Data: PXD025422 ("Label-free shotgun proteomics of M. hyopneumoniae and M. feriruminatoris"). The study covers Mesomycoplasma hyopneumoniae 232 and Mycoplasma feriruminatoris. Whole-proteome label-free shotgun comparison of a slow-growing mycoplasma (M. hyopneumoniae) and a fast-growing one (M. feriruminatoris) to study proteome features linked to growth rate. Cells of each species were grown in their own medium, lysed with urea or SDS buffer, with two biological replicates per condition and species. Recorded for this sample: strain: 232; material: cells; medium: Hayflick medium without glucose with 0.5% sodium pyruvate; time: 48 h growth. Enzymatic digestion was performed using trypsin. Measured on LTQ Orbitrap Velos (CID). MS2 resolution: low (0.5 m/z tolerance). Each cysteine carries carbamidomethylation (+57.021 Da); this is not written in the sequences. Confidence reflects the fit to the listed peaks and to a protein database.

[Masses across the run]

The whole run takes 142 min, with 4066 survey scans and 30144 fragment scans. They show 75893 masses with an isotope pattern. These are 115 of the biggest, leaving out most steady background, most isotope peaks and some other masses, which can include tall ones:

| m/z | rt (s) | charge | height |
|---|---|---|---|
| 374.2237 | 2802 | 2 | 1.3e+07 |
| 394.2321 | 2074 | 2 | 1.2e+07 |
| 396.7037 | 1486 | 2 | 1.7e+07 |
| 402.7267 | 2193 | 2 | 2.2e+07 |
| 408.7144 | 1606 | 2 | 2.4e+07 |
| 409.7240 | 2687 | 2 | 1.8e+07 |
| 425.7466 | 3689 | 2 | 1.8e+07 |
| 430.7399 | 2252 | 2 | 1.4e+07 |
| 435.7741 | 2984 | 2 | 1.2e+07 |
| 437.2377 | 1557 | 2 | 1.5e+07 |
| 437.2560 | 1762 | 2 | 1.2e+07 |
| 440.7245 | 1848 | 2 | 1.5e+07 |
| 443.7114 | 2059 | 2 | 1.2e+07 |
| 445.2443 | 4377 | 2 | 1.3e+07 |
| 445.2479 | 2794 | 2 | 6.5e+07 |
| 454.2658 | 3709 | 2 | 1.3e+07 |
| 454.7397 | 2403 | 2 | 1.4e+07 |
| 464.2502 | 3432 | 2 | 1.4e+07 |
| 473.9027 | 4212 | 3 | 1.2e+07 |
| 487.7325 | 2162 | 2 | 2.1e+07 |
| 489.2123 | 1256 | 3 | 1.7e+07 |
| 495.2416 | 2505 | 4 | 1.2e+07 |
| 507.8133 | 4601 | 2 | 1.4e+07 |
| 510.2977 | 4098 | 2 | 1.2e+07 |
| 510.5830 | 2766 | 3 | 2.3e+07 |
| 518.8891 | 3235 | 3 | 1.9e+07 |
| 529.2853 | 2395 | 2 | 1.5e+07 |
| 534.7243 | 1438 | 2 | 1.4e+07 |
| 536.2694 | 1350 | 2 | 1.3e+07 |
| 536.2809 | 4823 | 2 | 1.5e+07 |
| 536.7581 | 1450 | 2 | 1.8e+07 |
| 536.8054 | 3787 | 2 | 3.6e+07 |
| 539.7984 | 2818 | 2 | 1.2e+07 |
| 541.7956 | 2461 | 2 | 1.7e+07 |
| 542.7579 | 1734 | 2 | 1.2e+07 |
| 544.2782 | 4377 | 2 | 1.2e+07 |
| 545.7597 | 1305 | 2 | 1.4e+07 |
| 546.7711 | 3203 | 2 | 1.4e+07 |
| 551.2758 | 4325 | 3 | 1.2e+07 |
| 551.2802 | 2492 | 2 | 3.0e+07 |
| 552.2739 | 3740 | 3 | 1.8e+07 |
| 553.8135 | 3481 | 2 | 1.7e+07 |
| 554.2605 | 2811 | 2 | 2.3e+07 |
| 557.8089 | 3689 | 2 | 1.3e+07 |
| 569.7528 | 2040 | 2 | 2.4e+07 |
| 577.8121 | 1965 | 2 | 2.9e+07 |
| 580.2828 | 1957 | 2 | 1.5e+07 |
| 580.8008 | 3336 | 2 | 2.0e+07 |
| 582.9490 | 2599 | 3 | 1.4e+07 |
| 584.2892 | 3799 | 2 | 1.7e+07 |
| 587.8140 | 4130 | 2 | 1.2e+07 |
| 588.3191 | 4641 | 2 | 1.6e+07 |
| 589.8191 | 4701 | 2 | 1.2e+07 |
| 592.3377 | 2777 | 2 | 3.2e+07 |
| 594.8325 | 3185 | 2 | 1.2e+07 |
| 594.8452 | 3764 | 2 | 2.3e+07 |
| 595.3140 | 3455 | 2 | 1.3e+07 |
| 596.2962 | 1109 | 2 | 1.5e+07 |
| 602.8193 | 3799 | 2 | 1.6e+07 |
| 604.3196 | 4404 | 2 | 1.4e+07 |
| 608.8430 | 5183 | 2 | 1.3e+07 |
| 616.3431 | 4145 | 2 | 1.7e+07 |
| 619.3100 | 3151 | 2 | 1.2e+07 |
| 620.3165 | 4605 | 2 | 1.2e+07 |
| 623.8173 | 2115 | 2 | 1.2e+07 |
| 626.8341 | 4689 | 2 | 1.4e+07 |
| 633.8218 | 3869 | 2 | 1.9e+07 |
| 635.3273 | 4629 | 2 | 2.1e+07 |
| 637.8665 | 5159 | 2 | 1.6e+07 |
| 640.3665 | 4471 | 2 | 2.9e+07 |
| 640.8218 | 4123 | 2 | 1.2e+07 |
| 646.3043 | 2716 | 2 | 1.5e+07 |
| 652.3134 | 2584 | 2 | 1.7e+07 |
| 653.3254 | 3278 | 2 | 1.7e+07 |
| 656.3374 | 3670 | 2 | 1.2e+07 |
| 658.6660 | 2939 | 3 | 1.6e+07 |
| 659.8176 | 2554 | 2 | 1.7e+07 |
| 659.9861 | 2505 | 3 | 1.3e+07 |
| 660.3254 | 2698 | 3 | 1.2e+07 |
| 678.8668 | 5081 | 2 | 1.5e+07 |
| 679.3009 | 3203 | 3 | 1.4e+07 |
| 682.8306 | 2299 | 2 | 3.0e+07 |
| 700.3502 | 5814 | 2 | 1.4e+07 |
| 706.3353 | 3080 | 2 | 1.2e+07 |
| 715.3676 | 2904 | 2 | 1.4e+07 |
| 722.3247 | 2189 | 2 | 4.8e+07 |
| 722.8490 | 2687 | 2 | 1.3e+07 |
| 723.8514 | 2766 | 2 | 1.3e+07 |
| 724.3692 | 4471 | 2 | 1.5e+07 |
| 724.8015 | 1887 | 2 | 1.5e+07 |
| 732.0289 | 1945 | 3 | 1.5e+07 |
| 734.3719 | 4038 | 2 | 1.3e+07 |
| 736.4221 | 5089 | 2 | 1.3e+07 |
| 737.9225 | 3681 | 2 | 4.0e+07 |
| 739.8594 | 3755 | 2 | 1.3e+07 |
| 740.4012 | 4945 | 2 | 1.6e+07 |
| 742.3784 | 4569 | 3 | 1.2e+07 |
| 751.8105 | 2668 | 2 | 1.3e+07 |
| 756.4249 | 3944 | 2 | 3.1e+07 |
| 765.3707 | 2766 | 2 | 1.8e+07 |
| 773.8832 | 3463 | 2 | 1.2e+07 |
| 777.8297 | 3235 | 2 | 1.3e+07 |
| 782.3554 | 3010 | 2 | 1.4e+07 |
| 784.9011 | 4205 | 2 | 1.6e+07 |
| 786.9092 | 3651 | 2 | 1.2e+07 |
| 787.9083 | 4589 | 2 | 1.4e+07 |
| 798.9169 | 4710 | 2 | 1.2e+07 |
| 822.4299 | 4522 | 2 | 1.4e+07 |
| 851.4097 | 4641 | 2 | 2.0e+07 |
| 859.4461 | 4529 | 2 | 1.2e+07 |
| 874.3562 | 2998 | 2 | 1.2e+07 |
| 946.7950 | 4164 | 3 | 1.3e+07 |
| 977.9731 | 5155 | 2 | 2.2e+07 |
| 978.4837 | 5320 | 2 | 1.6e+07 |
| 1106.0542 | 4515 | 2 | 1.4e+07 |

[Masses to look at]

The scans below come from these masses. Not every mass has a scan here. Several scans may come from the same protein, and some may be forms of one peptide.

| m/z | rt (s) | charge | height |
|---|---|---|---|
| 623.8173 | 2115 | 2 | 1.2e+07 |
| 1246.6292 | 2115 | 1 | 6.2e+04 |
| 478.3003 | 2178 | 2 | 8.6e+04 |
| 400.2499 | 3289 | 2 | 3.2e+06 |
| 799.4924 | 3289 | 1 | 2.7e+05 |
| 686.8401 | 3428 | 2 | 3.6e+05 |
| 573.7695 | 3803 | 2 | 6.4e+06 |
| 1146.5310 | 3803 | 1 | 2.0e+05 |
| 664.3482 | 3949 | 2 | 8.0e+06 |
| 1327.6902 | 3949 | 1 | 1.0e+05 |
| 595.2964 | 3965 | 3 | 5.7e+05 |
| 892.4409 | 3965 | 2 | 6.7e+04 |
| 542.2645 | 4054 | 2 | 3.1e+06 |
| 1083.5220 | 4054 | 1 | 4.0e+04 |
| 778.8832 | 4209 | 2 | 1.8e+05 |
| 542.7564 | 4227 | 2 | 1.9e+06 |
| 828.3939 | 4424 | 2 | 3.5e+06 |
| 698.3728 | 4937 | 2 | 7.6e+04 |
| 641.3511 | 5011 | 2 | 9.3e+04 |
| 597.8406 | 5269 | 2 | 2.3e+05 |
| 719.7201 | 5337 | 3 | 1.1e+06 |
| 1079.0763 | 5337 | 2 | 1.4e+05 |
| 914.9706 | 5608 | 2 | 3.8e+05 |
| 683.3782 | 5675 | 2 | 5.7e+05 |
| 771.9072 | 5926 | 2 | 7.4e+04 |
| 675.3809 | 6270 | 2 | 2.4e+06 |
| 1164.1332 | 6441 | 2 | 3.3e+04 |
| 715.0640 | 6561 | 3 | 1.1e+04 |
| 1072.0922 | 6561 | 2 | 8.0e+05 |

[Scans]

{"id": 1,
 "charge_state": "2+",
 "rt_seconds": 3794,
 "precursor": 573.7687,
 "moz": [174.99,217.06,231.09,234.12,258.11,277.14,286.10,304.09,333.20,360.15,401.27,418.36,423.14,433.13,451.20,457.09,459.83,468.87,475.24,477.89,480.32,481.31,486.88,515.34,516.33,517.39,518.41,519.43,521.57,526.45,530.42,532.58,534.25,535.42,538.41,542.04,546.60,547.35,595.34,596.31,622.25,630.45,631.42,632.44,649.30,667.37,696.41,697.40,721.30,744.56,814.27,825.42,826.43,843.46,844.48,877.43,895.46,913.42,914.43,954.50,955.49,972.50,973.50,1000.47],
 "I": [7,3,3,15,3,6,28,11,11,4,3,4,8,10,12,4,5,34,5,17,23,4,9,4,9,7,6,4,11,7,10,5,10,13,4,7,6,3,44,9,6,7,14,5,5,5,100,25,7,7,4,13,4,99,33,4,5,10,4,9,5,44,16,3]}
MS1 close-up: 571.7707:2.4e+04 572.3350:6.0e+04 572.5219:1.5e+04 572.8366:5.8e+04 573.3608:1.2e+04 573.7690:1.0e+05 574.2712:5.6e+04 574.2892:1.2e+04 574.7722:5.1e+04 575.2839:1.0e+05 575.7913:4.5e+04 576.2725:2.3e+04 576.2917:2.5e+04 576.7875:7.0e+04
Assignment: SSEFTDFVSK [near certain]
Peak assignments: 696.41 is y6; 843.46 is y7; 972.50 is y8; 595.34 is y5; 844.48 is y7 13C; 286.10 is b3-18; 697.40 is y6 13C; 480.32 is y4; 477.89 is y8-18^2; 973.50 is y8 13C; 234.12 is y2; 825.42 is y7-18; 451.20 is b4; 304.09 is b3; 333.20 is y3; 534.25 is b5-18; 530.42 is y9^2; 433.13 is b4-18; 913.42 is b8; 486.88 is y8^2; 954.50 is y8-18; 596.31 is y5 13C; 423.14 is a4; 174.99 is b2; 895.46 is b8-18; 667.37 is b6; 649.30 is b6-18; 481.31 is y4 13C; 914.43 is b8 13C; 814.27 is b7; 217.06 is y2-17; 1000.47 is b9

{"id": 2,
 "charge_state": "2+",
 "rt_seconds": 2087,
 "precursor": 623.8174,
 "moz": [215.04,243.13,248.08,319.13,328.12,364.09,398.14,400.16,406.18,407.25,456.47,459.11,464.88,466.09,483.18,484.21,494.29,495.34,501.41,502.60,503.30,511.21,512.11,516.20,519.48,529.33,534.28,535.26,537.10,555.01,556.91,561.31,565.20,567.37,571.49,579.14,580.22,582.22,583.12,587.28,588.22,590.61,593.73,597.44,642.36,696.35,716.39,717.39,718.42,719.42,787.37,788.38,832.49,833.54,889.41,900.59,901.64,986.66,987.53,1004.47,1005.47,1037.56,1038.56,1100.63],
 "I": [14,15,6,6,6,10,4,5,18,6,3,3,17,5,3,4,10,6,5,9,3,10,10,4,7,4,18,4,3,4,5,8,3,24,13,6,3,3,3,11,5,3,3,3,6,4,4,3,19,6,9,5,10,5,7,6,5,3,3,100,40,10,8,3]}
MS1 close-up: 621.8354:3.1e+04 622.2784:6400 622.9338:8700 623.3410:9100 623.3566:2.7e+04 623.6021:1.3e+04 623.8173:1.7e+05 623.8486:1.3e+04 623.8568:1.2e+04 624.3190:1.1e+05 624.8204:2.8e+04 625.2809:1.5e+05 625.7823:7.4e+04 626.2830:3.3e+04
Assignment: LEDGNIAQSATK [near certain]
Peak assignments: 1004.47 is y10; 1005.47 is y10 13C; 567.37 is y11^2; 718.42 is y7; 534.28 is y5; 406.18 is y4; 243.13 is b2; 215.04 is a2; 587.28 is y6-18; 832.49 is y8; 511.21 is b5-18; 502.60 is y10^2; 889.41 is y9; 407.25 is y4 13C; 719.42 is y7 13C; 248.08 is y2; 319.13 is y3; 642.36 is b6; 833.54 is y8 13C; 535.26 is y5 13C; 516.20 is y5-18; 696.35 is b7-17; 529.33 is b5; 987.53 is y10-17; 1100.63 is b11

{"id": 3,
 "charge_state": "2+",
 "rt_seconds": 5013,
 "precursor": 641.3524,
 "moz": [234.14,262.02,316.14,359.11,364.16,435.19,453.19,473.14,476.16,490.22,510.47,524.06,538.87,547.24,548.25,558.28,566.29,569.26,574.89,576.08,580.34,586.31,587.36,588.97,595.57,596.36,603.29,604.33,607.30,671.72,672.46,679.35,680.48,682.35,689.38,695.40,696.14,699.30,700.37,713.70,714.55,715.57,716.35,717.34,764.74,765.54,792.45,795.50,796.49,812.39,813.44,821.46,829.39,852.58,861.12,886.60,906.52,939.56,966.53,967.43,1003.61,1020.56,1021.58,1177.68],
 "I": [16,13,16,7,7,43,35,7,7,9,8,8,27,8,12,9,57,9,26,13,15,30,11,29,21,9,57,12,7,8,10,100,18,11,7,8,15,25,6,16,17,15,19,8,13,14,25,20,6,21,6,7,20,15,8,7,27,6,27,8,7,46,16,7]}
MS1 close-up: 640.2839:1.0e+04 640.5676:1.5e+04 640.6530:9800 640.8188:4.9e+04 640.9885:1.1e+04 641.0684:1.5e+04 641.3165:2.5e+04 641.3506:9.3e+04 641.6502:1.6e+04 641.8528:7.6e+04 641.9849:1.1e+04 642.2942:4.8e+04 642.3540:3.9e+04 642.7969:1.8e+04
Assignment: NFNNLIIHPLS [near certain]
Peak assignments: 679.35 is y6; 603.29 is b5; 566.29 is y5; 1020.56 is y9; 435.19 is y4-18; 453.19 is y4; 586.31 is b5-17; 588.97 is b10^2; 966.53 is b8; 906.52 is y8; 699.30 is b6-17; 792.45 is y7; 812.39 is b7-17; 829.39 is b7; 716.35 is b6; 680.48 is y6 13C; 316.14 is y3; 234.14 is a2; 1021.58 is y9 13C; 262.02 is b2; 604.33 is b5 13C; 548.25 is y5-18; 587.36 is b5-17 13C; 490.22 is b4; 967.43 is b8 13C; 717.34 is b6 13C; 359.11 is b3-17; 473.14 is b4-17; 1003.61 is y9-17; 813.44 is b7-17 13C; 700.37 is b6-17 13C

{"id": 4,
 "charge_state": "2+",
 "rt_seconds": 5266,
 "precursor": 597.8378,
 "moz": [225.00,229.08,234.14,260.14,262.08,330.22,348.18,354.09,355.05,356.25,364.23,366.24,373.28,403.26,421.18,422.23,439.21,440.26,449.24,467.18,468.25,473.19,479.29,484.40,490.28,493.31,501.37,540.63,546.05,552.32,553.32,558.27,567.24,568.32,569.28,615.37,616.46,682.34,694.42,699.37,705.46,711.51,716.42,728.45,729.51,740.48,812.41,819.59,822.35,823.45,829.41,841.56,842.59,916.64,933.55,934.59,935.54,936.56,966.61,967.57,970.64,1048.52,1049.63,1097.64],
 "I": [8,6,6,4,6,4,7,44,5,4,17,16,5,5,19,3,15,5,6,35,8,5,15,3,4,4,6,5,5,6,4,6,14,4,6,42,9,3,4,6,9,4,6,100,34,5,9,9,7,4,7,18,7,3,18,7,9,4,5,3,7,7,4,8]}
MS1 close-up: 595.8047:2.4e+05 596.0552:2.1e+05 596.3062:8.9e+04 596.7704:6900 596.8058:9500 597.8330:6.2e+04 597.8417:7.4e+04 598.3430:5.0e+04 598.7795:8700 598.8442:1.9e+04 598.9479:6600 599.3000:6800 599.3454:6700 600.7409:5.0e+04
Compared with scan 3, this peptide measures about 87.03 Da lighter. The peaks in common include that scan's b2, b4, b6, b7 and b8. Shifted by that mass: scan 3's y3 to 229.08 (y2 here), y4 to 366.24 (y3 here), y5 to 479.29 (y4 here), y7 to 705.46 (y6 here), y8 to 819.59 (y7 here).
Assignment: NFNNLIIHPL [near certain]
Peak assignments: 467.18 is y8^2; 933.55 is y8; 366.24 is y3; 479.29 is y4; 705.46 is y6; 819.59 is y7; 812.41 is b7-17; 934.59 is y8 13C; 829.41 is b7; 716.42 is b6; 229.08 is y2; 234.14 is a2; 699.37 is b6-17; 262.08 is b2; 966.61 is b8; 473.19 is b4-17; 490.28 is b4; 967.57 is b8 13C

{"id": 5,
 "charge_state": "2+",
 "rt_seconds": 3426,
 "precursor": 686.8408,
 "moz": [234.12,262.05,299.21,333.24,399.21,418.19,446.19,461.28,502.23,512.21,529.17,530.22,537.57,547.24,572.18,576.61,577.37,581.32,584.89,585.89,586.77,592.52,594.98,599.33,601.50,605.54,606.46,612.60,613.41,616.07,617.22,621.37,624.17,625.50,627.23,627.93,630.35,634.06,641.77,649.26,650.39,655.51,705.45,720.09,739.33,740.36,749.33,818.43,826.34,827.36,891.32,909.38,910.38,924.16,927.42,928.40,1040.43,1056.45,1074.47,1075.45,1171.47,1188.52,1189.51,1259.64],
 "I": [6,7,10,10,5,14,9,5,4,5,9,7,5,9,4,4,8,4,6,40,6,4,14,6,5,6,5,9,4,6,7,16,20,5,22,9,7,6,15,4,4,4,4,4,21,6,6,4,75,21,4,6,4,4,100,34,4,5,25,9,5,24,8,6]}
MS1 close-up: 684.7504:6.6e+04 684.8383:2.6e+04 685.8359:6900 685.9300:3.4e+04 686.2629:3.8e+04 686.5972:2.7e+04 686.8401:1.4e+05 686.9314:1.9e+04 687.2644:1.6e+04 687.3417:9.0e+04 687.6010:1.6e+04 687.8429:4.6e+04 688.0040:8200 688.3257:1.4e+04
Assignment: IANFTSDYQSVK [near certain]
Peak assignments: 927.42 is y8; 826.34 is y7; 585.89 is y10-18^2; 928.40 is y8 13C; 1074.47 is y9; 1188.52 is y10; 827.36 is y7 13C; 739.33 is y6; 624.17 is y5; 621.37 is y11-18^2; 418.19 is a4; 594.98 is y10^2; 299.21 is b3; 333.24 is y3; 446.19 is b4; 547.24 is b5; 529.17 is b5-18; 1075.45 is y9 13C; 1189.51 is y10 13C; 630.35 is y11^2; 617.22 is b6-17; 740.36 is y6 13C; 749.33 is b7; 909.38 is y8-18; 1259.64 is y11; 1171.47 is y10-17; 1056.45 is y9-18; 461.28 is y4; 1040.43 is b9

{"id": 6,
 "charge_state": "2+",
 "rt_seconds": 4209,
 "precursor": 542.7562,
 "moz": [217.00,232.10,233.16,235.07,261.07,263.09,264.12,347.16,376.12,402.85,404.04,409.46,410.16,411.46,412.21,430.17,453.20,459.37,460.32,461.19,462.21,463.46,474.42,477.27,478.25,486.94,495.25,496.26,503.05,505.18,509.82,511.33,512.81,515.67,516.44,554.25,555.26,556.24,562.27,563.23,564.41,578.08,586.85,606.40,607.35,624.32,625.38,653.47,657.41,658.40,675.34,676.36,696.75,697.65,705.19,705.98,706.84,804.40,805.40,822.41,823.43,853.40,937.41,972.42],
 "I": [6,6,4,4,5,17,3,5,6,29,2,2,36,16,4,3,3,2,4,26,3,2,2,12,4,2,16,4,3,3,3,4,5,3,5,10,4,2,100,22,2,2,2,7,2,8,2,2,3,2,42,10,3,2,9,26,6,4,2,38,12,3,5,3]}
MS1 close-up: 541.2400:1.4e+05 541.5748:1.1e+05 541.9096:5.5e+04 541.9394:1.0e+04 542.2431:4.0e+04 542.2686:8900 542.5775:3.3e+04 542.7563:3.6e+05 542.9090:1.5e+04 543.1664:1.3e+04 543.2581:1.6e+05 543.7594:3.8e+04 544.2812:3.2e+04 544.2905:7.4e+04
Assignment: FDFLTNN[Deamidated]GR [very likely]
Peak assignments: 562.27 is y5; 675.34 is y6; 822.41 is y7; 410.16 is b3; 402.85 is y7-18^2; 461.19 is y4; 563.23 is y5 13C; 263.09 is b2; 495.25 is a4; 823.43 is y7 13C; 676.36 is y6 13C; 624.32 is b5; 232.10 is y2; 347.16 is y3; 937.41 is y8; 235.07 is a2; 804.40 is y7-18; 657.41 is y6-18; 462.21 is y4 13C; 853.40 is b7; 505.18 is b4-18; 625.38 is b5 13C

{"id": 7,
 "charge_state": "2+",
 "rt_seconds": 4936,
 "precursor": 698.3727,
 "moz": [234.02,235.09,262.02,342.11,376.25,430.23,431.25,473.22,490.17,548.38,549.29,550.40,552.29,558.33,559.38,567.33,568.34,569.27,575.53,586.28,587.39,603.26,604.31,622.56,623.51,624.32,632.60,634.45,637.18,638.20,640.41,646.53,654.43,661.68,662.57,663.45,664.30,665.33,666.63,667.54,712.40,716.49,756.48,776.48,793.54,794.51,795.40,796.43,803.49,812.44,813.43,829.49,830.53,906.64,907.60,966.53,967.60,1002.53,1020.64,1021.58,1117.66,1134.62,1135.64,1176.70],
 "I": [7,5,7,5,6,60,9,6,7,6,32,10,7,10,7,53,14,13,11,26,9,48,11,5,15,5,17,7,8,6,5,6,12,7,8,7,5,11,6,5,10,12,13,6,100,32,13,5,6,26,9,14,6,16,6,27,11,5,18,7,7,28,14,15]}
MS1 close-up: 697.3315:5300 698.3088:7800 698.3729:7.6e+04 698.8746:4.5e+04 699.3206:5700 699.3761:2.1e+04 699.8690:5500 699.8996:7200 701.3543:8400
Compared with scan 3, the neutral mass is about 114.04 Da heavier. Recurring here: scan 3's b2, b4, b5, b6, b7 and b8. Shifted by that mass: scan 3's y3 to 430.23 (y4 here), y4 to 567.33 (y5 here), y6 to 793.54 (y7 here), y7 to 906.64 (y8 here), y8 to 1020.64 (y9 here).
Assignment: NFNNLIIHPLSN [near certain]
Peak assignments: 793.54 is y7; 430.23 is y4; 567.33 is y5; 603.26 is b5; 549.29 is y5-18; 794.51 is y7 13C; 1134.62 is y10; 966.53 is b8; 812.44 is b7-17; 586.28 is b5-17; 1020.64 is y9; 632.60 is b11^2 or y11-18^2; 906.64 is y8; 1176.70 is b10; 829.49 is b7; 1135.64 is y10 13C; 568.34 is y5 13C; 716.49 is b6; 604.31 is b5 13C; 967.60 is b8 13C; 550.40 is y5-18 13C; 813.43 is b7-17 13C; 587.39 is b5-17 13C; 431.25 is y4 13C; 1117.66 is y10-17; 490.17 is b4; 262.02 is b2; 1021.58 is y9 13C; 376.25 is b3; 776.48 is y7-17; 907.60 is y8 13C; 473.22 is b4-17; 830.53 is b7 13C; 1002.53 is y9-18

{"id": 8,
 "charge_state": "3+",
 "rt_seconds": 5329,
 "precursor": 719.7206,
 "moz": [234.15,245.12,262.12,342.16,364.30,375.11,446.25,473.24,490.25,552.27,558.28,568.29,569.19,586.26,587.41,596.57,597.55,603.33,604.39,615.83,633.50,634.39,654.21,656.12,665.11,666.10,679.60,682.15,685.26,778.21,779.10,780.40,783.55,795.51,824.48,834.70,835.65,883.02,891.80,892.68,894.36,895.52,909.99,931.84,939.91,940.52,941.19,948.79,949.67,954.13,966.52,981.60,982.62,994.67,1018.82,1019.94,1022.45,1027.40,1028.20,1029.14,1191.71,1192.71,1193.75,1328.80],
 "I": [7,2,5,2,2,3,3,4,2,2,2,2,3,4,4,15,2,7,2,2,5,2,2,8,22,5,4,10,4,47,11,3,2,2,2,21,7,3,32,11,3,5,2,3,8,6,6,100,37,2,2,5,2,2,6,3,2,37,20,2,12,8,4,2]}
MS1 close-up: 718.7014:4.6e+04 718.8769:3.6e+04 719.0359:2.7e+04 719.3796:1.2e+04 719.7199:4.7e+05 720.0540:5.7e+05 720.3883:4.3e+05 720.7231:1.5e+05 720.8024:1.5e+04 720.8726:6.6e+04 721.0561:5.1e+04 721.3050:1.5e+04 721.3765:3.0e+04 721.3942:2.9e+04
Against scan 7, the neutral mass is about 761.41 Da heavier. The peaks in common include scan 7's b2, b4 and b5. Moved by the same mass: that scan's y4 to 1191.71 (y11 here), y5 to 1328.80 (y12 here).
Assignment: NFNNLIIHPLSNFSAQSIK [near certain]
Peak assignments: 948.79 is y17^2; 778.21 is y14^2; 891.80 is y16^2; 665.11 is y12^2; 834.70 is y15^2; 596.57 is y11^2; 1191.71 is y11; 682.15 is y18^3; 1192.71 is y11 13C; 603.33 is b5; 234.15 is a2; 633.50 is y6; 981.60 is y9; 262.12 is b2; 586.26 is b5-17; 473.24 is b4-17; 894.36 is y8; 780.40 is y7; 1022.45 is y18^2; 982.62 is y9 13C; 490.25 is b4; 245.12 is b2-17; 1328.80 is y12; 634.39 is y6 13C; 604.39 is b5 13C

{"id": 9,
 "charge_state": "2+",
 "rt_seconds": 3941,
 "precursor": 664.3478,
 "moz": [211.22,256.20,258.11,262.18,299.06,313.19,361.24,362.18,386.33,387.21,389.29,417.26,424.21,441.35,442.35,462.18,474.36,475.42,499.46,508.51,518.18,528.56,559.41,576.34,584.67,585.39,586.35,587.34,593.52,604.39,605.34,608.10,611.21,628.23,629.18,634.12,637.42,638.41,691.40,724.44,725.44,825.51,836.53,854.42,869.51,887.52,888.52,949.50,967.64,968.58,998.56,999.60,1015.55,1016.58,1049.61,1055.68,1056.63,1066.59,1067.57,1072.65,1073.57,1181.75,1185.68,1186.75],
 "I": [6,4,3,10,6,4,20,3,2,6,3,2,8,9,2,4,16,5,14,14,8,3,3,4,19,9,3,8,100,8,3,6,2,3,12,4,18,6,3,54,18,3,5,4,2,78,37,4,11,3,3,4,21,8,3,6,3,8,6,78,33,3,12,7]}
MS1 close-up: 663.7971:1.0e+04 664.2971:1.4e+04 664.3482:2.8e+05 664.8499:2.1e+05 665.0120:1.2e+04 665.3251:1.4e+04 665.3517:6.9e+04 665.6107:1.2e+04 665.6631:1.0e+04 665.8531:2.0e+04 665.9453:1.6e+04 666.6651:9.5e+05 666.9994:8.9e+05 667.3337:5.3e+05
Assignment: AALGQYSYIVDK [near certain]
Peak assignments: 593.52 is y10^2; 887.52 is y7; 1072.65 is y9; 724.44 is y6; 888.52 is y7 13C; 1073.57 is y9 13C; 1015.55 is y8; 361.24 is y3; 637.42 is y5; 725.44 is y6 13C; 474.36 is y4; 499.46 is y8-18^2; 508.51 is y8^2; 1185.68 is y10; 629.18 is y11^2; 967.64 is b9; 262.18 is y2; 441.35 is b5; 1016.58 is y8 13C; 1066.59 is b10; 604.39 is b6; 587.34 is b6-17; 424.21 is b5-17; 1186.75 is y10 13C; 638.41 is y5 13C; 1067.57 is b10 13C; 836.53 is b8-18; 475.42 is y4 13C; 854.42 is b8; 576.34 is a6; 949.50 is b9-18; 256.20 is b3; 313.19 is b4; 1181.75 is b11; 998.56 is y8-17; 968.58 is b9 13C; 1049.61 is b10-17; 605.34 is b6 13C; 362.18 is y3 13C; 691.40 is b7; 869.51 is y7-18; 442.35 is b5 13C

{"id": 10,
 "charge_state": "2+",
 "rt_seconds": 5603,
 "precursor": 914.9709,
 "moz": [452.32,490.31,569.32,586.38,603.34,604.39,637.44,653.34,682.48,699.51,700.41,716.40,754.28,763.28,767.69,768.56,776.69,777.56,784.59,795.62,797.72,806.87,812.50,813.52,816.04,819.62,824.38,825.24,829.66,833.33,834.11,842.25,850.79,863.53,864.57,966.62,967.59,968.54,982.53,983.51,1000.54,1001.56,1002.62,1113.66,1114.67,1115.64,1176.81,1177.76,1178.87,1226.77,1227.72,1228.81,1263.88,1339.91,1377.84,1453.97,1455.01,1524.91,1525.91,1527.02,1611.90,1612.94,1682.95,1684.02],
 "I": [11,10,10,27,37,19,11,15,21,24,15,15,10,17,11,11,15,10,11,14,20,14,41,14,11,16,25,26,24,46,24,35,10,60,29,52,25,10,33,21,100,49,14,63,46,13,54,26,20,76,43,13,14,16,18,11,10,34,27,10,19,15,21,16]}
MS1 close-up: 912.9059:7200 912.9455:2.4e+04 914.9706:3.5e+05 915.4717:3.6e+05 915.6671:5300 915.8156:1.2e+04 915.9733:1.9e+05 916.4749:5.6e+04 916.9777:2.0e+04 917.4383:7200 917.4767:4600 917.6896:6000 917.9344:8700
Compared with scan 8, this peptide measures about 328.21 Da lighter. Shared peaks include scan 8's b4 and b5. Shifted by that mass, divided by the ion's charge: scan 8's y7 to 452.32 (y4 here), y9 to 653.34 (y6 here), y11 to 863.53 (y8 here), y12 to 1000.54 (y9 here), y17^2 to 784.59 (y14^2 here).
Assignment: NFNNLIIHPLSNFSAQ [near certain]
Peak assignments: 1000.54 is y9; 1226.77 is y11; 1113.66 is y10; 863.53 is y8; 1176.81 is b10; 966.62 is b8; 1001.56 is y9 13C; 1114.67 is y10 13C; 1227.72 is y11 13C; 812.50 is b7-17; 603.34 is b5; 842.25 is b15^2; 1524.91 is b13; 864.57 is y8 13C; 586.38 is b5-17; 1525.91 is b13 13C; 1177.76 is b10 13C; 967.59 is b8 13C; 829.66 is b7; 699.51 is b6-17; 1682.95 is b15; 1611.90 is b14; 604.39 is b5 13C; 1377.84 is b12; 1684.02 is b15 13C; 1339.91 is y12; 716.40 is b6; 1612.94 is b14 13C; 653.34 is y6; 1263.88 is b11; 813.52 is b7-17 13C; 784.59 is y14^2; 1453.97 is y13; 452.32 is y4; 1455.01 is y13 13C; 490.31 is b4

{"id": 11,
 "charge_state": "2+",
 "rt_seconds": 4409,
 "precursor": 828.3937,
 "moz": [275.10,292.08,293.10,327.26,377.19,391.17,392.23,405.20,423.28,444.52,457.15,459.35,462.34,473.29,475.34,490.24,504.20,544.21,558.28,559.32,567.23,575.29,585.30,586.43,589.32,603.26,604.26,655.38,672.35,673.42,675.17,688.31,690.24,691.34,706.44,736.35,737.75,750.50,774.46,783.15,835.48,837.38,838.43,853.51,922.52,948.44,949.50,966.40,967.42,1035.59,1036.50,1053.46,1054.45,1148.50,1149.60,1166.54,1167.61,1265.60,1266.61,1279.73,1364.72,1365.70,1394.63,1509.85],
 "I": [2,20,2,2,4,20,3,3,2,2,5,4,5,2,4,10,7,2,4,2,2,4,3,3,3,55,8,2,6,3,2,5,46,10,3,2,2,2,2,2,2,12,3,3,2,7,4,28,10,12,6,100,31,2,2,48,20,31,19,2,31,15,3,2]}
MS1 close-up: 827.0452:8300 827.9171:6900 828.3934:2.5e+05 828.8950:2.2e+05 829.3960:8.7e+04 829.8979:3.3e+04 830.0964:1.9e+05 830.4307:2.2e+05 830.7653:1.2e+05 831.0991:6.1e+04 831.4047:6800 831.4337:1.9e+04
Assignment: YQVVISEFSPEDDK [near certain]
Peak assignments: 1053.46 is y9 or b9; 603.26 is y5; 1166.54 is y10; 690.24 is y6; 1364.72 is y12; 1265.60 is y11; 966.40 is y8; 292.08 is b2; 1167.61 is y10 13C; 391.17 is b3; 1266.61 is y11 13C; 1365.70 is y12 13C; 1035.59 is b9-18; 837.38 is y7; 691.34 is y6 13C; 490.24 is b4; 967.42 is y8 13C; 604.26 is y5 13C; 462.34 is a4; 575.29 is a5; 377.19 is y3; 586.43 is b5-17; 1394.63 is b12; 838.43 is y7 13C; 392.23 is b3 13C; 1148.50 is y10-18; 275.10 is b2-17; 1149.60 is y10-18 13C; 473.29 is b4-17

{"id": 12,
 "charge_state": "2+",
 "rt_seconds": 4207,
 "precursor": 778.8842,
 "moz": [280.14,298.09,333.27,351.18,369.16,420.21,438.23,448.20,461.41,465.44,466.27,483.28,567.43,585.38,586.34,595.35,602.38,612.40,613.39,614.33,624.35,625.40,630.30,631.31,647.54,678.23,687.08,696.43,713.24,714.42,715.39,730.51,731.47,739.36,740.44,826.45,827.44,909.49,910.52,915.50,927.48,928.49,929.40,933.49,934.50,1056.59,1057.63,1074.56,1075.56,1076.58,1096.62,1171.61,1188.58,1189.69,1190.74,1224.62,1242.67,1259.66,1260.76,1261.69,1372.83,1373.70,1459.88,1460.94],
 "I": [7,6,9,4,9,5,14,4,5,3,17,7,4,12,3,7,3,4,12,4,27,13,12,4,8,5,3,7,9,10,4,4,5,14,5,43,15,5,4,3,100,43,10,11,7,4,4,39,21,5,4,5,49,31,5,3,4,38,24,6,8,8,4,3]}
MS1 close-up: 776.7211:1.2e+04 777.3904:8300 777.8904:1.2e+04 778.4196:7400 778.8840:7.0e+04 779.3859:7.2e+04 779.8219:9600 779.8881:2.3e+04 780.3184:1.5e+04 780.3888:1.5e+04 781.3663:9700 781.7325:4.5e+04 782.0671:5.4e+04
Relative to scan 5, this peptide measures about 184.09 Da heavier. The peaks in common include scan 5's y4, y5, y6, y7, y8, y9, y10 and y11. Moved by the same mass, divided by the ion's charge: that scan's b3 to 483.28 (b5 here), b5 to 731.47 (b7 here), b7 to 933.49 (b9 here), b9 to 1224.62 (b11 here), y10^2 to 687.08 (y12^2 here).
Assignment: PSIANFTSDYQSVK [near certain]
Peak assignments: 927.48 is y8; 1188.58 is y10; 826.45 is y7; 928.49 is y8 13C; 1074.56 is y9; 1259.66 is y11; 1189.69 is y10 13C; 624.35 is y5; 1260.76 is y11 13C; 1075.56 is y9 13C; 466.27 is b5-17; 827.44 is y7 13C; 739.36 is y6; 625.40 is y5 13C; 613.39 is b6-17; 630.30 is b6 or y11^2; 933.49 is b9; 714.42 is b7-17; 369.16 is b4; 333.27 is y3; 1373.70 is y12 13C; 1372.83 is y12; 280.14 is b3-18; 483.28 is b5; 934.50 is b9 13C; 298.09 is b3; 461.41 is y4; 909.49 is y8-18; 740.44 is y6 13C; 731.47 is b7; 1171.61 is y10-17; 612.40 is b6-18; 730.51 is y13^2; 1459.88 is y13; 1242.67 is y11-17; 715.39 is b7-17 13C; 614.33 is b6-17 13C; 1096.62 is b10; 351.18 is b4-18; 1056.59 is y9-18; 1460.94 is y13 13C; 1224.62 is b11; 602.38 is a6; 687.08 is y12^2; 915.50 is b9-18

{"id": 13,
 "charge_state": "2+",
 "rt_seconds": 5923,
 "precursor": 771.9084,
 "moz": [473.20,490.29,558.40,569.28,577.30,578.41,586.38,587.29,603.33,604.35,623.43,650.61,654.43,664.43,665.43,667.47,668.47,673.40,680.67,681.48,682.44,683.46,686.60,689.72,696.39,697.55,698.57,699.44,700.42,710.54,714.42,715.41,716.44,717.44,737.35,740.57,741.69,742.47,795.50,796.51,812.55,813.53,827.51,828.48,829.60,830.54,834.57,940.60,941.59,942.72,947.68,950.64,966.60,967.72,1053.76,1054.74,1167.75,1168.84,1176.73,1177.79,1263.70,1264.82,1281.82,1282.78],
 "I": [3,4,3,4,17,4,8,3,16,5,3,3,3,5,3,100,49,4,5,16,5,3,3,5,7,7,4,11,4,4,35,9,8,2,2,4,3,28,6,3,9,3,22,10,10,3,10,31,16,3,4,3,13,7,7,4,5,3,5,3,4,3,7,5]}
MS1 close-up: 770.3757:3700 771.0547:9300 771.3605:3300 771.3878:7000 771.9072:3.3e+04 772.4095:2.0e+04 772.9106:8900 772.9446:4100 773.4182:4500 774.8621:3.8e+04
Relative to scan 7, the neutral mass is about 147.07 Da heavier. Recurring here: that scan's b4, b5, b8 and b10. Moved by the same mass: scan 7's y4 to 577.30 (y5 here), y5 to 714.42 (y6 here), y7 to 940.60 (y8 here), y8 to 1053.76 (y9 here), y9 to 1167.75 (y10 here).
Assignment: NFNNLIIHPLSNF [near certain]
Peak assignments: 714.42 is y6; 940.60 is y8; 827.51 is y7; 577.30 is y5; 603.33 is b5; 941.59 is y8 13C; 966.60 is b8; 699.44 is b6-17; 828.48 is y7 13C; 715.41 is y6 13C; 812.55 is b7-17; 586.38 is b5-17; 1053.76 is y9; 696.39 is y6-18; 1281.82 is y11; 967.72 is b8 13C; 1176.73 is b10; 604.35 is b5 13C; 1282.78 is y11 13C; 1167.75 is y10; 700.42 is b6-17 13C; 1054.74 is y9 13C; 578.41 is y5 13C; 490.29 is b4; 1177.79 is b10 13C; 813.53 is b7-17 13C; 1168.84 is y10 13C; 473.20 is b4-17; 587.29 is b5-17 13C

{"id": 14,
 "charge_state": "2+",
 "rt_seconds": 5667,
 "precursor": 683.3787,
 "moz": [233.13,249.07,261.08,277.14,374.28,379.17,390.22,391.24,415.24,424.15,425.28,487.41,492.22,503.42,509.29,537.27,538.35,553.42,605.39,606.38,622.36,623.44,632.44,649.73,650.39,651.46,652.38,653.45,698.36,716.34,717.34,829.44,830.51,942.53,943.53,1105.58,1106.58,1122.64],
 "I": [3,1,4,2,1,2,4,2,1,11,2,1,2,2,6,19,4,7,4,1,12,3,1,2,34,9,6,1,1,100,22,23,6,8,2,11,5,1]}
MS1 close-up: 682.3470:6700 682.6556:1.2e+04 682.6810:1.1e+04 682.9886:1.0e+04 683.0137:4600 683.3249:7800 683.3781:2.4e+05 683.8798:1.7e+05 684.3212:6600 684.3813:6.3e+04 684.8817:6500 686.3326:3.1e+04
Assignment: FIYLLPLDM[Oxidation]PK [near certain]
Peak assignments: 716.34 is y6; 650.39 is b5; 829.44 is y7; 717.34 is y6 13C; 537.27 is b4; 622.36 is a5; 424.15 is b3; 1105.58 is y9; 651.46 is b5 13C; 942.53 is y8; 553.42 is y9^2; 509.29 is a4; 830.51 is y7 13C; 1106.58 is y9 13C; 261.08 is b2; 538.35 is b4 13C; 233.13 is a2; 943.53 is y8 13C; 425.28 is b3 13C; 1122.64 is b9; 698.36 is y6-18

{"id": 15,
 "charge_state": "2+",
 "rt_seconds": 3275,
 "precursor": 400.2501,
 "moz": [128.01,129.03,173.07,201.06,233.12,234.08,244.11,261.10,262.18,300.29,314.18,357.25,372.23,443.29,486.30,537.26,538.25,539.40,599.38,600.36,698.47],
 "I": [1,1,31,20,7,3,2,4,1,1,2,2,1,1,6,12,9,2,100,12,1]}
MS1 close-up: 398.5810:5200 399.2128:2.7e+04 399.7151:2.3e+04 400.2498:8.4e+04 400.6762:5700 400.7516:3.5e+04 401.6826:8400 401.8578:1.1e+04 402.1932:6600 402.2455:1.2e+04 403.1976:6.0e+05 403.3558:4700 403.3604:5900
Assignment: TVLEIPK [near certain]
Peak assignments: 599.38 is y5; 173.07 is a2; 201.06 is b2; 600.36 is y5 13C; 486.30 is y4; 357.25 is y3; 244.11 is y2; 314.18 is b3; 443.29 is b4

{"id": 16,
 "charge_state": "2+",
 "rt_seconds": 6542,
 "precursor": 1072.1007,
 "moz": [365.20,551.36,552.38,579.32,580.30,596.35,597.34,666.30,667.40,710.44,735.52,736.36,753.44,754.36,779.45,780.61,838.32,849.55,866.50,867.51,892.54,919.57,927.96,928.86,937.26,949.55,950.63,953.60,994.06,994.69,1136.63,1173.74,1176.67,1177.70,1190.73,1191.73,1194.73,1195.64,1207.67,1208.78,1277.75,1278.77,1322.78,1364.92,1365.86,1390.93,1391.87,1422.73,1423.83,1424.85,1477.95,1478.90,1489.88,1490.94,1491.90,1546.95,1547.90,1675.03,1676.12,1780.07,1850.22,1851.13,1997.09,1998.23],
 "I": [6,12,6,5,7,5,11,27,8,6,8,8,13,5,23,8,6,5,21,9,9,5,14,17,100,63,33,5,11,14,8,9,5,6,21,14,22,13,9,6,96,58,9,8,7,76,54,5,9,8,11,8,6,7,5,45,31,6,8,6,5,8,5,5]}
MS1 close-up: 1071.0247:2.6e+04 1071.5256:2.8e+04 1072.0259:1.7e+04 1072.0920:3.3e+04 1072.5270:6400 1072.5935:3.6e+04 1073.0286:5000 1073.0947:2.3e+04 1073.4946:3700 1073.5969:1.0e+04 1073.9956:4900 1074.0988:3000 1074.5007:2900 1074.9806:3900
Assignment: GVNPTQGVISQLGLIDSVAFK [very likely]
Peak assignments: 937.26 is y18^2; 1277.75 is y12; 1390.93 is y13; 949.55 is y9; 1278.77 is y12 13C; 1391.87 is y13 13C; 1546.95 is y15; 950.63 is y9 13C; 1547.90 is y15 13C; 666.30 is y6; 779.45 is y7; 1194.73 is b12; 866.50 is b9; 1190.73 is y11; 1191.73 is y11 13C; 1195.64 is b12 13C; 753.44 is b8; 551.36 is y5; 1477.95 is b15; 597.34 is b6; 994.06 is y19^2; 892.54 is y8; 1173.74 is y11-17; 867.51 is b9 13C; 1364.92 is b14; 667.40 is y6 13C; 735.52 is b8-18; 1478.90 is b15 13C; 780.61 is y7 13C; 1365.86 is b14 13C; 1490.94 is y14 13C; 580.30 is b6-17; 365.20 is y3; 1177.70 is b12-17; 1489.88 is y14; 1675.03 is y16; 1998.23 is b20 13C; 953.60 is b10; 579.32 is b6-18; 1850.22 is b19; 1997.09 is b20; 849.55 is b9-17; 1176.67 is b12-18; 754.36 is b8 13C

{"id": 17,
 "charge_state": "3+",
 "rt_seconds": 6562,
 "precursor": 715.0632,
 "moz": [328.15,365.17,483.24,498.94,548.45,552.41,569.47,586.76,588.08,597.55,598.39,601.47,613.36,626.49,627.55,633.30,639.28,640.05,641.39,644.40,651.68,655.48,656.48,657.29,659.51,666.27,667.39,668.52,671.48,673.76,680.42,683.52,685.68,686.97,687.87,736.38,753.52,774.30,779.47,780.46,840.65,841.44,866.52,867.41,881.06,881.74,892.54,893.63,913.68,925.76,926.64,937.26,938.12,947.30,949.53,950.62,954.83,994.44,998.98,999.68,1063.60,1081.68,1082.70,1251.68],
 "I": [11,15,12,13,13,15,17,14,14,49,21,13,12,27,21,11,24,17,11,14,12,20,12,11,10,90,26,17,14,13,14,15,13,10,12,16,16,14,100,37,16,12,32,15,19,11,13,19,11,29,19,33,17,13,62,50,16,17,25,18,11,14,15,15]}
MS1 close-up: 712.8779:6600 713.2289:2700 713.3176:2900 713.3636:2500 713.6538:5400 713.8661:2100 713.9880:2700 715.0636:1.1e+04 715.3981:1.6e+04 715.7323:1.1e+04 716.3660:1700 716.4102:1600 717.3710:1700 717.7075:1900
Same neutral mass as scan 16, at another charge and at about the same time. Recurring here: scan 16's b8, b9, y3, y6, y7, y8, y9 and y18^2.
Assignment: GVNPTQGVISQLGLIDSVAFK [near certain]
Peak assignments: 779.47 is y7; 666.27 is y6; 949.53 is y9; 597.55 is b12^2 or b6; 780.46 is y7 13C; 937.26 is y18^2; 866.52 is b9; 925.76 is b19^2; 626.49 is b13^2; 667.39 is y6 13C; 998.98 is b20^2; 881.06 is b18-18^2; 753.52 is b8; 840.65 is b17^2; 365.17 is y3; 867.41 is b9 13C; 1251.68 is b13; 1081.68 is b11; 774.30 is y15^2; 892.54 is y8; 1063.60 is b11-18

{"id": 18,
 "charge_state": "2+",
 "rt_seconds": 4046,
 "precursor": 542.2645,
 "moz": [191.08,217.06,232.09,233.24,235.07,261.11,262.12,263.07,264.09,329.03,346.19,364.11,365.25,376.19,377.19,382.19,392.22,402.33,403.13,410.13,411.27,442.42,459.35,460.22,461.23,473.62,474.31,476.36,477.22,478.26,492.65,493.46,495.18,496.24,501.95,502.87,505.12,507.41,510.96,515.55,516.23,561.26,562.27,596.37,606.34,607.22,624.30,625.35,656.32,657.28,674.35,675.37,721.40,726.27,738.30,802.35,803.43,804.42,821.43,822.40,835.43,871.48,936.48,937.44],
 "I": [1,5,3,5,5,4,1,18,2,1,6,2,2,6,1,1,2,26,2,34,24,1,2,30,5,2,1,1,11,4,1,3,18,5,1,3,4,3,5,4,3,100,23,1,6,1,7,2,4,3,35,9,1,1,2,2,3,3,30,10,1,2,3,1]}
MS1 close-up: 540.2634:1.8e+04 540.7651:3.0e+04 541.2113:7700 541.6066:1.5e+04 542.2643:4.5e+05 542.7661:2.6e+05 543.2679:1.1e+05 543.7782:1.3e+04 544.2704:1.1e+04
Compared with scan 6, the neutral mass is about 0.98 Da lighter. Shared peaks include that scan's b2, b3, b5 and y2.
Assignment: FDFLTNNGR [near certain]
Peak assignments: 561.26 is y5; 674.35 is y6; 410.13 is b3; 821.43 is y7; 460.22 is y4; 402.33 is y7-18^2; 562.27 is y5 13C; 263.07 is b2; 495.18 is a4; 822.40 is y7 13C; 675.37 is y6 13C; 624.30 is b5; 346.19 is y3; 606.34 is b5-18; 461.23 is y4 13C; 235.07 is a2; 656.32 is y6-18; 803.43 is y7-18; 936.48 is y8; 232.09 is y2; 625.35 is b5 13C; 937.44 is y8 13C; 607.22 is b5-18 13C

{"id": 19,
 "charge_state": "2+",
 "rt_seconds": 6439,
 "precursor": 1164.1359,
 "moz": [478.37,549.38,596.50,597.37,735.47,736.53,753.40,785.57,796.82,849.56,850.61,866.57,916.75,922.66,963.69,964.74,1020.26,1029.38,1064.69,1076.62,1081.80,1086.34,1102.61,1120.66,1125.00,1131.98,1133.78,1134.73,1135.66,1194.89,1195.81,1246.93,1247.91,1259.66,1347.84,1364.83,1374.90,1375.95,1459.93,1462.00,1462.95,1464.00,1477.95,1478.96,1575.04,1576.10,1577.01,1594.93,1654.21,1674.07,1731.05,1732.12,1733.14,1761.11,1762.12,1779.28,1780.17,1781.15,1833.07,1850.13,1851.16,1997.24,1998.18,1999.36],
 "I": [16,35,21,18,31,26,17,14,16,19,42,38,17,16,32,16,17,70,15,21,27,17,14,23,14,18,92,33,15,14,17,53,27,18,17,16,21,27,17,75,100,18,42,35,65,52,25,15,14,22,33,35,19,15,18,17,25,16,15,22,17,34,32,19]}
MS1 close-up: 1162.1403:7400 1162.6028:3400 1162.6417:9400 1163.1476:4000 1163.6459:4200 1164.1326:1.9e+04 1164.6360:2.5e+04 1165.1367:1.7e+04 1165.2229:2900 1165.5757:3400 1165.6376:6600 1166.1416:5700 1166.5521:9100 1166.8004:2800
Compared with scan 16, the neutral mass is about 184.07 Da heavier. Recurring here: that scan's b8, b9, b12, b14, b15, b19 and b20. Moved by the same mass: scan 16's y3 to 549.38 (y5 here), y5 to 735.47 (y7 here), y6 to 850.61 (y8 here), y7 to 963.69 (y9 here), y8 to 1076.62 (y10 here).
Assignment: GVNPTQGVISQLGLIDSVAFKPS [near certain]
Peak assignments: 1133.78 is y11; 1462.00 is y14; 1029.38 is y20^2; 1575.04 is y15; 1246.93 is y12; 1576.10 is y15 13C; 1477.95 is b15; 850.61 is y8; 866.57 is b9; 1732.12 is y17 13C; 549.38 is y5; 1478.96 is b15 13C; 1997.24 is b20; 1134.73 is y11 13C; 1731.05 is y17; 1998.18 is b20 13C; 963.69 is y9; 735.47 is y7; 1081.80 is b11; 1247.91 is y12 13C; 1674.07 is y16; 1850.13 is b19; 1374.90 is y13; 1076.62 is y10; 849.56 is b9-17; 1347.84 is b14-17; 753.40 is b8; 1459.93 is b15-18; 1851.16 is b19 13C; 1086.34 is y21^2; 1779.28 is b18; 964.74 is y9 13C; 1364.83 is b14; 478.37 is y4; 1761.11 is b18-18; 1064.69 is b11-17; 1833.07 is b19-17; 1194.89 is b12

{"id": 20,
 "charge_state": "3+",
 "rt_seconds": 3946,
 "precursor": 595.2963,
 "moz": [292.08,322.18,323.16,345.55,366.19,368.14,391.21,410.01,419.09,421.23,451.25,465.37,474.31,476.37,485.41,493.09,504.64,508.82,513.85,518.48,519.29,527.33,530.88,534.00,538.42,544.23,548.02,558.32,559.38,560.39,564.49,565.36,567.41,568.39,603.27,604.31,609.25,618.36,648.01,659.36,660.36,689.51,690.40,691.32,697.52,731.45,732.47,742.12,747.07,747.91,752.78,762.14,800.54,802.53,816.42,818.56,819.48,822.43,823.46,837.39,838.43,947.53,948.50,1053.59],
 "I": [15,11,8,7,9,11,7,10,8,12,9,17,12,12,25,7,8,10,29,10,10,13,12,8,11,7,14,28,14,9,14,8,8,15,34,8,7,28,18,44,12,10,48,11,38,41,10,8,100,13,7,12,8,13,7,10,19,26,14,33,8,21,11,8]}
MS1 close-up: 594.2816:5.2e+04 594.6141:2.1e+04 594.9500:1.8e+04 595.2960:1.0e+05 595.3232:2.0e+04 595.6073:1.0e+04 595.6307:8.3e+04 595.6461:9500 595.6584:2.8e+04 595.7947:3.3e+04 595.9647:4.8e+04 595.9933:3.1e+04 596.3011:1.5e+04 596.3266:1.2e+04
Compared with scan 11, this peptide measures about 128.09 Da heavier. Recurring here: scan 11's y5, y6 and y7. Shifted by that mass: that scan's b3 to 519.29 (b4 here), b4 to 618.36 (b5 here).
Assignment: KYQVVISEFSPEDDK [near certain]
Peak assignments: 747.07 is y13^2; 690.40 is y6; 731.45 is b6; 603.27 is y5; 837.39 is y7; 618.36 is b5; 947.53 is b8; 819.48 is b14^2 or y14-18^2; 465.37 is b8-18^2; 292.08 is b2; 548.02 is b9^2; 527.33 is y9^2; 474.31 is b8^2; 762.14 is b13^2; 691.32 is y6 13C; 948.50 is b8 13C; 410.01 is b7^2; 519.29 is b4; 732.47 is b6 13C; 818.56 is b7; 366.19 is b6^2; 419.09 is y7^2; 604.31 is y5 13C; 1053.59 is y9; 838.43 is y7 13C; 800.54 is b7-18; 345.55 is y6^2; 752.78 is b13-18^2

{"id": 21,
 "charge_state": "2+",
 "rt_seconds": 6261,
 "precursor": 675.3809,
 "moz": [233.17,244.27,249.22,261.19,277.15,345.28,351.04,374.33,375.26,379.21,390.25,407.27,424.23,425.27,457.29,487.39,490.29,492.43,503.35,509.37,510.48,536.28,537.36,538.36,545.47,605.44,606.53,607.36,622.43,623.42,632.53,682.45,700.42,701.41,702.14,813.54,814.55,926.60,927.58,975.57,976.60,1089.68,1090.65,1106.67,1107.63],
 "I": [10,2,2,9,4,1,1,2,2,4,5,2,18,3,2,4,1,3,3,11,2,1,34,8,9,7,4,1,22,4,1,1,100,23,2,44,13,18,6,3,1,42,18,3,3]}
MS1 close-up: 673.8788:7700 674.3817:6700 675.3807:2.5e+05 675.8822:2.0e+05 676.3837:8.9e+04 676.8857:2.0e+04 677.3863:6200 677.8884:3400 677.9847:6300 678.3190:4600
Against scan 14, the neutral mass is about 16.00 Da lighter. The peaks in common include scan 14's b2, b3 and b4. Shifted by that mass: that scan's b9 to 1106.67, y6 to 700.42, y7 to 813.54, y8 to 926.60, y9 to 1089.68.
Assignment: FIYLLPLDMPK [near certain]
Peak assignments: 700.42 is y6; 813.54 is y7; 1089.68 is y9; 537.36 is b4; 701.41 is y6 13C; 622.43 is a5; 424.23 is b3; 1090.65 is y9 13C; 926.60 is y8; 814.55 is y7 13C; 509.37 is a4; 233.17 is a2; 545.47 is y9^2; 261.19 is b2; 538.36 is b4 13C; 927.58 is y8 13C; 1106.67 is b9; 425.27 is b3 13C; 975.57 is b8; 1107.63 is b9 13C; 375.26 is y3; 244.27 is y2; 682.45 is y6-18; 976.60 is b8 13C; 490.29 is y4

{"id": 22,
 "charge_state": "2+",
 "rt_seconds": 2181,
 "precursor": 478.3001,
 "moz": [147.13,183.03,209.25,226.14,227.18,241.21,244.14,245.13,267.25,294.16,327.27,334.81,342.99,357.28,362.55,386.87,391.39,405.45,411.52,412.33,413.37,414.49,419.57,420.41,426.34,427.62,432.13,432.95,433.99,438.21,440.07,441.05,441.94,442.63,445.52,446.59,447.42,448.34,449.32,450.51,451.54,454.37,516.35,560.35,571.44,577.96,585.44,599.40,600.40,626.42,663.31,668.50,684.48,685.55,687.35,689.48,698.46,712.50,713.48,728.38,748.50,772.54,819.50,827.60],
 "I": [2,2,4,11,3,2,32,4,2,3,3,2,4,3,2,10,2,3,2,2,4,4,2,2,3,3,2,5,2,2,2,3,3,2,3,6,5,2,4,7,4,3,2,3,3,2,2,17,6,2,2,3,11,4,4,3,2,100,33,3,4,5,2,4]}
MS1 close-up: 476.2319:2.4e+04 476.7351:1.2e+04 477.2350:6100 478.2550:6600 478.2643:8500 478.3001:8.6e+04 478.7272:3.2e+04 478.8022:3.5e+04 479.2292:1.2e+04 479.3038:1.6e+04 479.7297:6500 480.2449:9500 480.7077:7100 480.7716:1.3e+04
Assignment: TREVLLPK [very likely]
Peak assignments: 712.50 is b6; 713.48 is b6 13C; 244.14 is y2; 599.40 is b5; 226.14 is y2-18; 684.48 is a6; 386.87 is b3; 600.40 is b5 13C; 357.28 is y3; 147.13 is y1; 241.21 is b2-17; 698.46 is y6

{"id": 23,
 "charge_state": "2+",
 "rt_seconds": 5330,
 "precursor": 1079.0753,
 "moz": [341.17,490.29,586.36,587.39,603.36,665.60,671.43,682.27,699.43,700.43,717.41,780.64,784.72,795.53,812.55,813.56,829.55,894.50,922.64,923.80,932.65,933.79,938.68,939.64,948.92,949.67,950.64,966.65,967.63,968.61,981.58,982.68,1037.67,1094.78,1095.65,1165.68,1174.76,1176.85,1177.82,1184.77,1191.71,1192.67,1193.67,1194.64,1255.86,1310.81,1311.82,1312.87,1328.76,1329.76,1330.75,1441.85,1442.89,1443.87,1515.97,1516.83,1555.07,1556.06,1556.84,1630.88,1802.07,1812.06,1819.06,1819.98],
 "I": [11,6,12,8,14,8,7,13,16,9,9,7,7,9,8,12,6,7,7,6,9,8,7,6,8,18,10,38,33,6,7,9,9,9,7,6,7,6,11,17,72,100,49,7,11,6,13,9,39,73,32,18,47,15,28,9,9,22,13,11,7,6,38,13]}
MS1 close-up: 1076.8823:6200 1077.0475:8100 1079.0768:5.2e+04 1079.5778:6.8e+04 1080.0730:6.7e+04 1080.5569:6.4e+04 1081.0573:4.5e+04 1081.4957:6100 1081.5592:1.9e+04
The same neutral mass as scan 8, in a different charge state and at about the same time. The peaks in common include that scan's b4, b5, y7, y8, y9, y11 and y12.
Assignment: NFNNLIIHPLSNFSAQSIK [near certain]
Peak assignments: 1191.71 is y11; 1328.76 is y12; 966.65 is b8; 1441.85 is y13; 949.67 is b17^2 or b8-17; 699.43 is b6-17; 603.36 is b5; 1311.82 is y12-17; 586.36 is b5-17; 1312.87 is y12-17 13C; 1094.78 is y10; 1555.07 is y14; 700.43 is b6-17 13C; 812.55 is b7-17; 938.68 is a8; 780.64 is y7; 1174.76 is y11-17; 981.58 is y9; 894.50 is y8; 1095.65 is y10 13C; 829.55 is b7; 1176.85 is b10; 490.29 is b4; 1310.81 is y12-18

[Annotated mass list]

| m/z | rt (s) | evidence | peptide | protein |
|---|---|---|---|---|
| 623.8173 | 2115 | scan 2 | LEDGNIAQSATK | mhp493 |
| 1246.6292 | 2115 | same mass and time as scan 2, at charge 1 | LEDGNIAQSATK | mhp493 |
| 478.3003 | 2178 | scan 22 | TREVLLPK | - |
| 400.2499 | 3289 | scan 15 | TVLEIPK | mhp493 |
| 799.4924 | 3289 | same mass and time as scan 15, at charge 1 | TVLEIPK | mhp493 |
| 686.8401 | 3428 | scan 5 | IANFTSDYQSVK | mhp493 |
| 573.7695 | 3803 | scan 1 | SSEFTDFVSK | mhp493 |
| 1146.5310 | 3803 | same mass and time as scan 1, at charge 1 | SSEFTDFVSK | mhp493 |
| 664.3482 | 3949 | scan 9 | AALGQYSYIVDK | mhp493 |
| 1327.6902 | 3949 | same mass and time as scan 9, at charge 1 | AALGQYSYIVDK | mhp493 |
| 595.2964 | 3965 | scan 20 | KYQVVISEFSPEDDK | mhp493 |
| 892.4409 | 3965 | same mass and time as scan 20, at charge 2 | KYQVVISEFSPEDDK | mhp493 |
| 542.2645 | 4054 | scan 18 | FDFLTNNGR | mhp493 |
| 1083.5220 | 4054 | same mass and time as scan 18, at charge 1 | FDFLTNNGR | mhp493 |
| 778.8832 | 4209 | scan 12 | PSIANFTSDYQSVK | mhp493 |
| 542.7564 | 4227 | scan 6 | FDFLTNN[Deamidated]GR | mhp493 |
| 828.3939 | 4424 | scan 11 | YQVVISEFSPEDDK | mhp493 |
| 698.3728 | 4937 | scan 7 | NFNNLIIHPLSN | mhp493 |
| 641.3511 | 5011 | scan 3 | NFNNLIIHPLS | mhp493 |
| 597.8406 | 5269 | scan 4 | NFNNLIIHPL | mhp493 |
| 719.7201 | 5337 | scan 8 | NFNNLIIHPLSNFSAQSIK | mhp493 |
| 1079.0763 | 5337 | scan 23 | NFNNLIIHPLSNFSAQSIK | mhp493 |
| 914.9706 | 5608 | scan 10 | NFNNLIIHPLSNFSAQ | mhp493 |
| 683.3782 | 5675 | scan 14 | FIYLLPLDM[Oxidation]PK | mhp493 |
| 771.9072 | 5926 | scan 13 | NFNNLIIHPLSNF | mhp493 |
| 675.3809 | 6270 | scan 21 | FIYLLPLDMPK | mhp493 |
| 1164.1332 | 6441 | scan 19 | GVNPTQGVISQLGLIDSVAFKPS | mhp493 |
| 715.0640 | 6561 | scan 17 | GVNPTQGVISQLGLIDSVAFK | mhp493 |
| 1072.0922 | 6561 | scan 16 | GVNPTQGVISQLGLIDSVAFK | mhp493 |

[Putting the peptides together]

- Scans 1, 2, 3, 4, 5, 6, 7, 8, 9, 10, 11, 12, 13, 14, 15, 16, 17, 18, 19, 20, 21 and 23: 18 peptides of Uncharacterized protein (mhp493, Q600G2, Mesomycoplasma hyopneumoniae). These scans cover residues 36-70, 83-123 and 136-189 of its 1879 residues.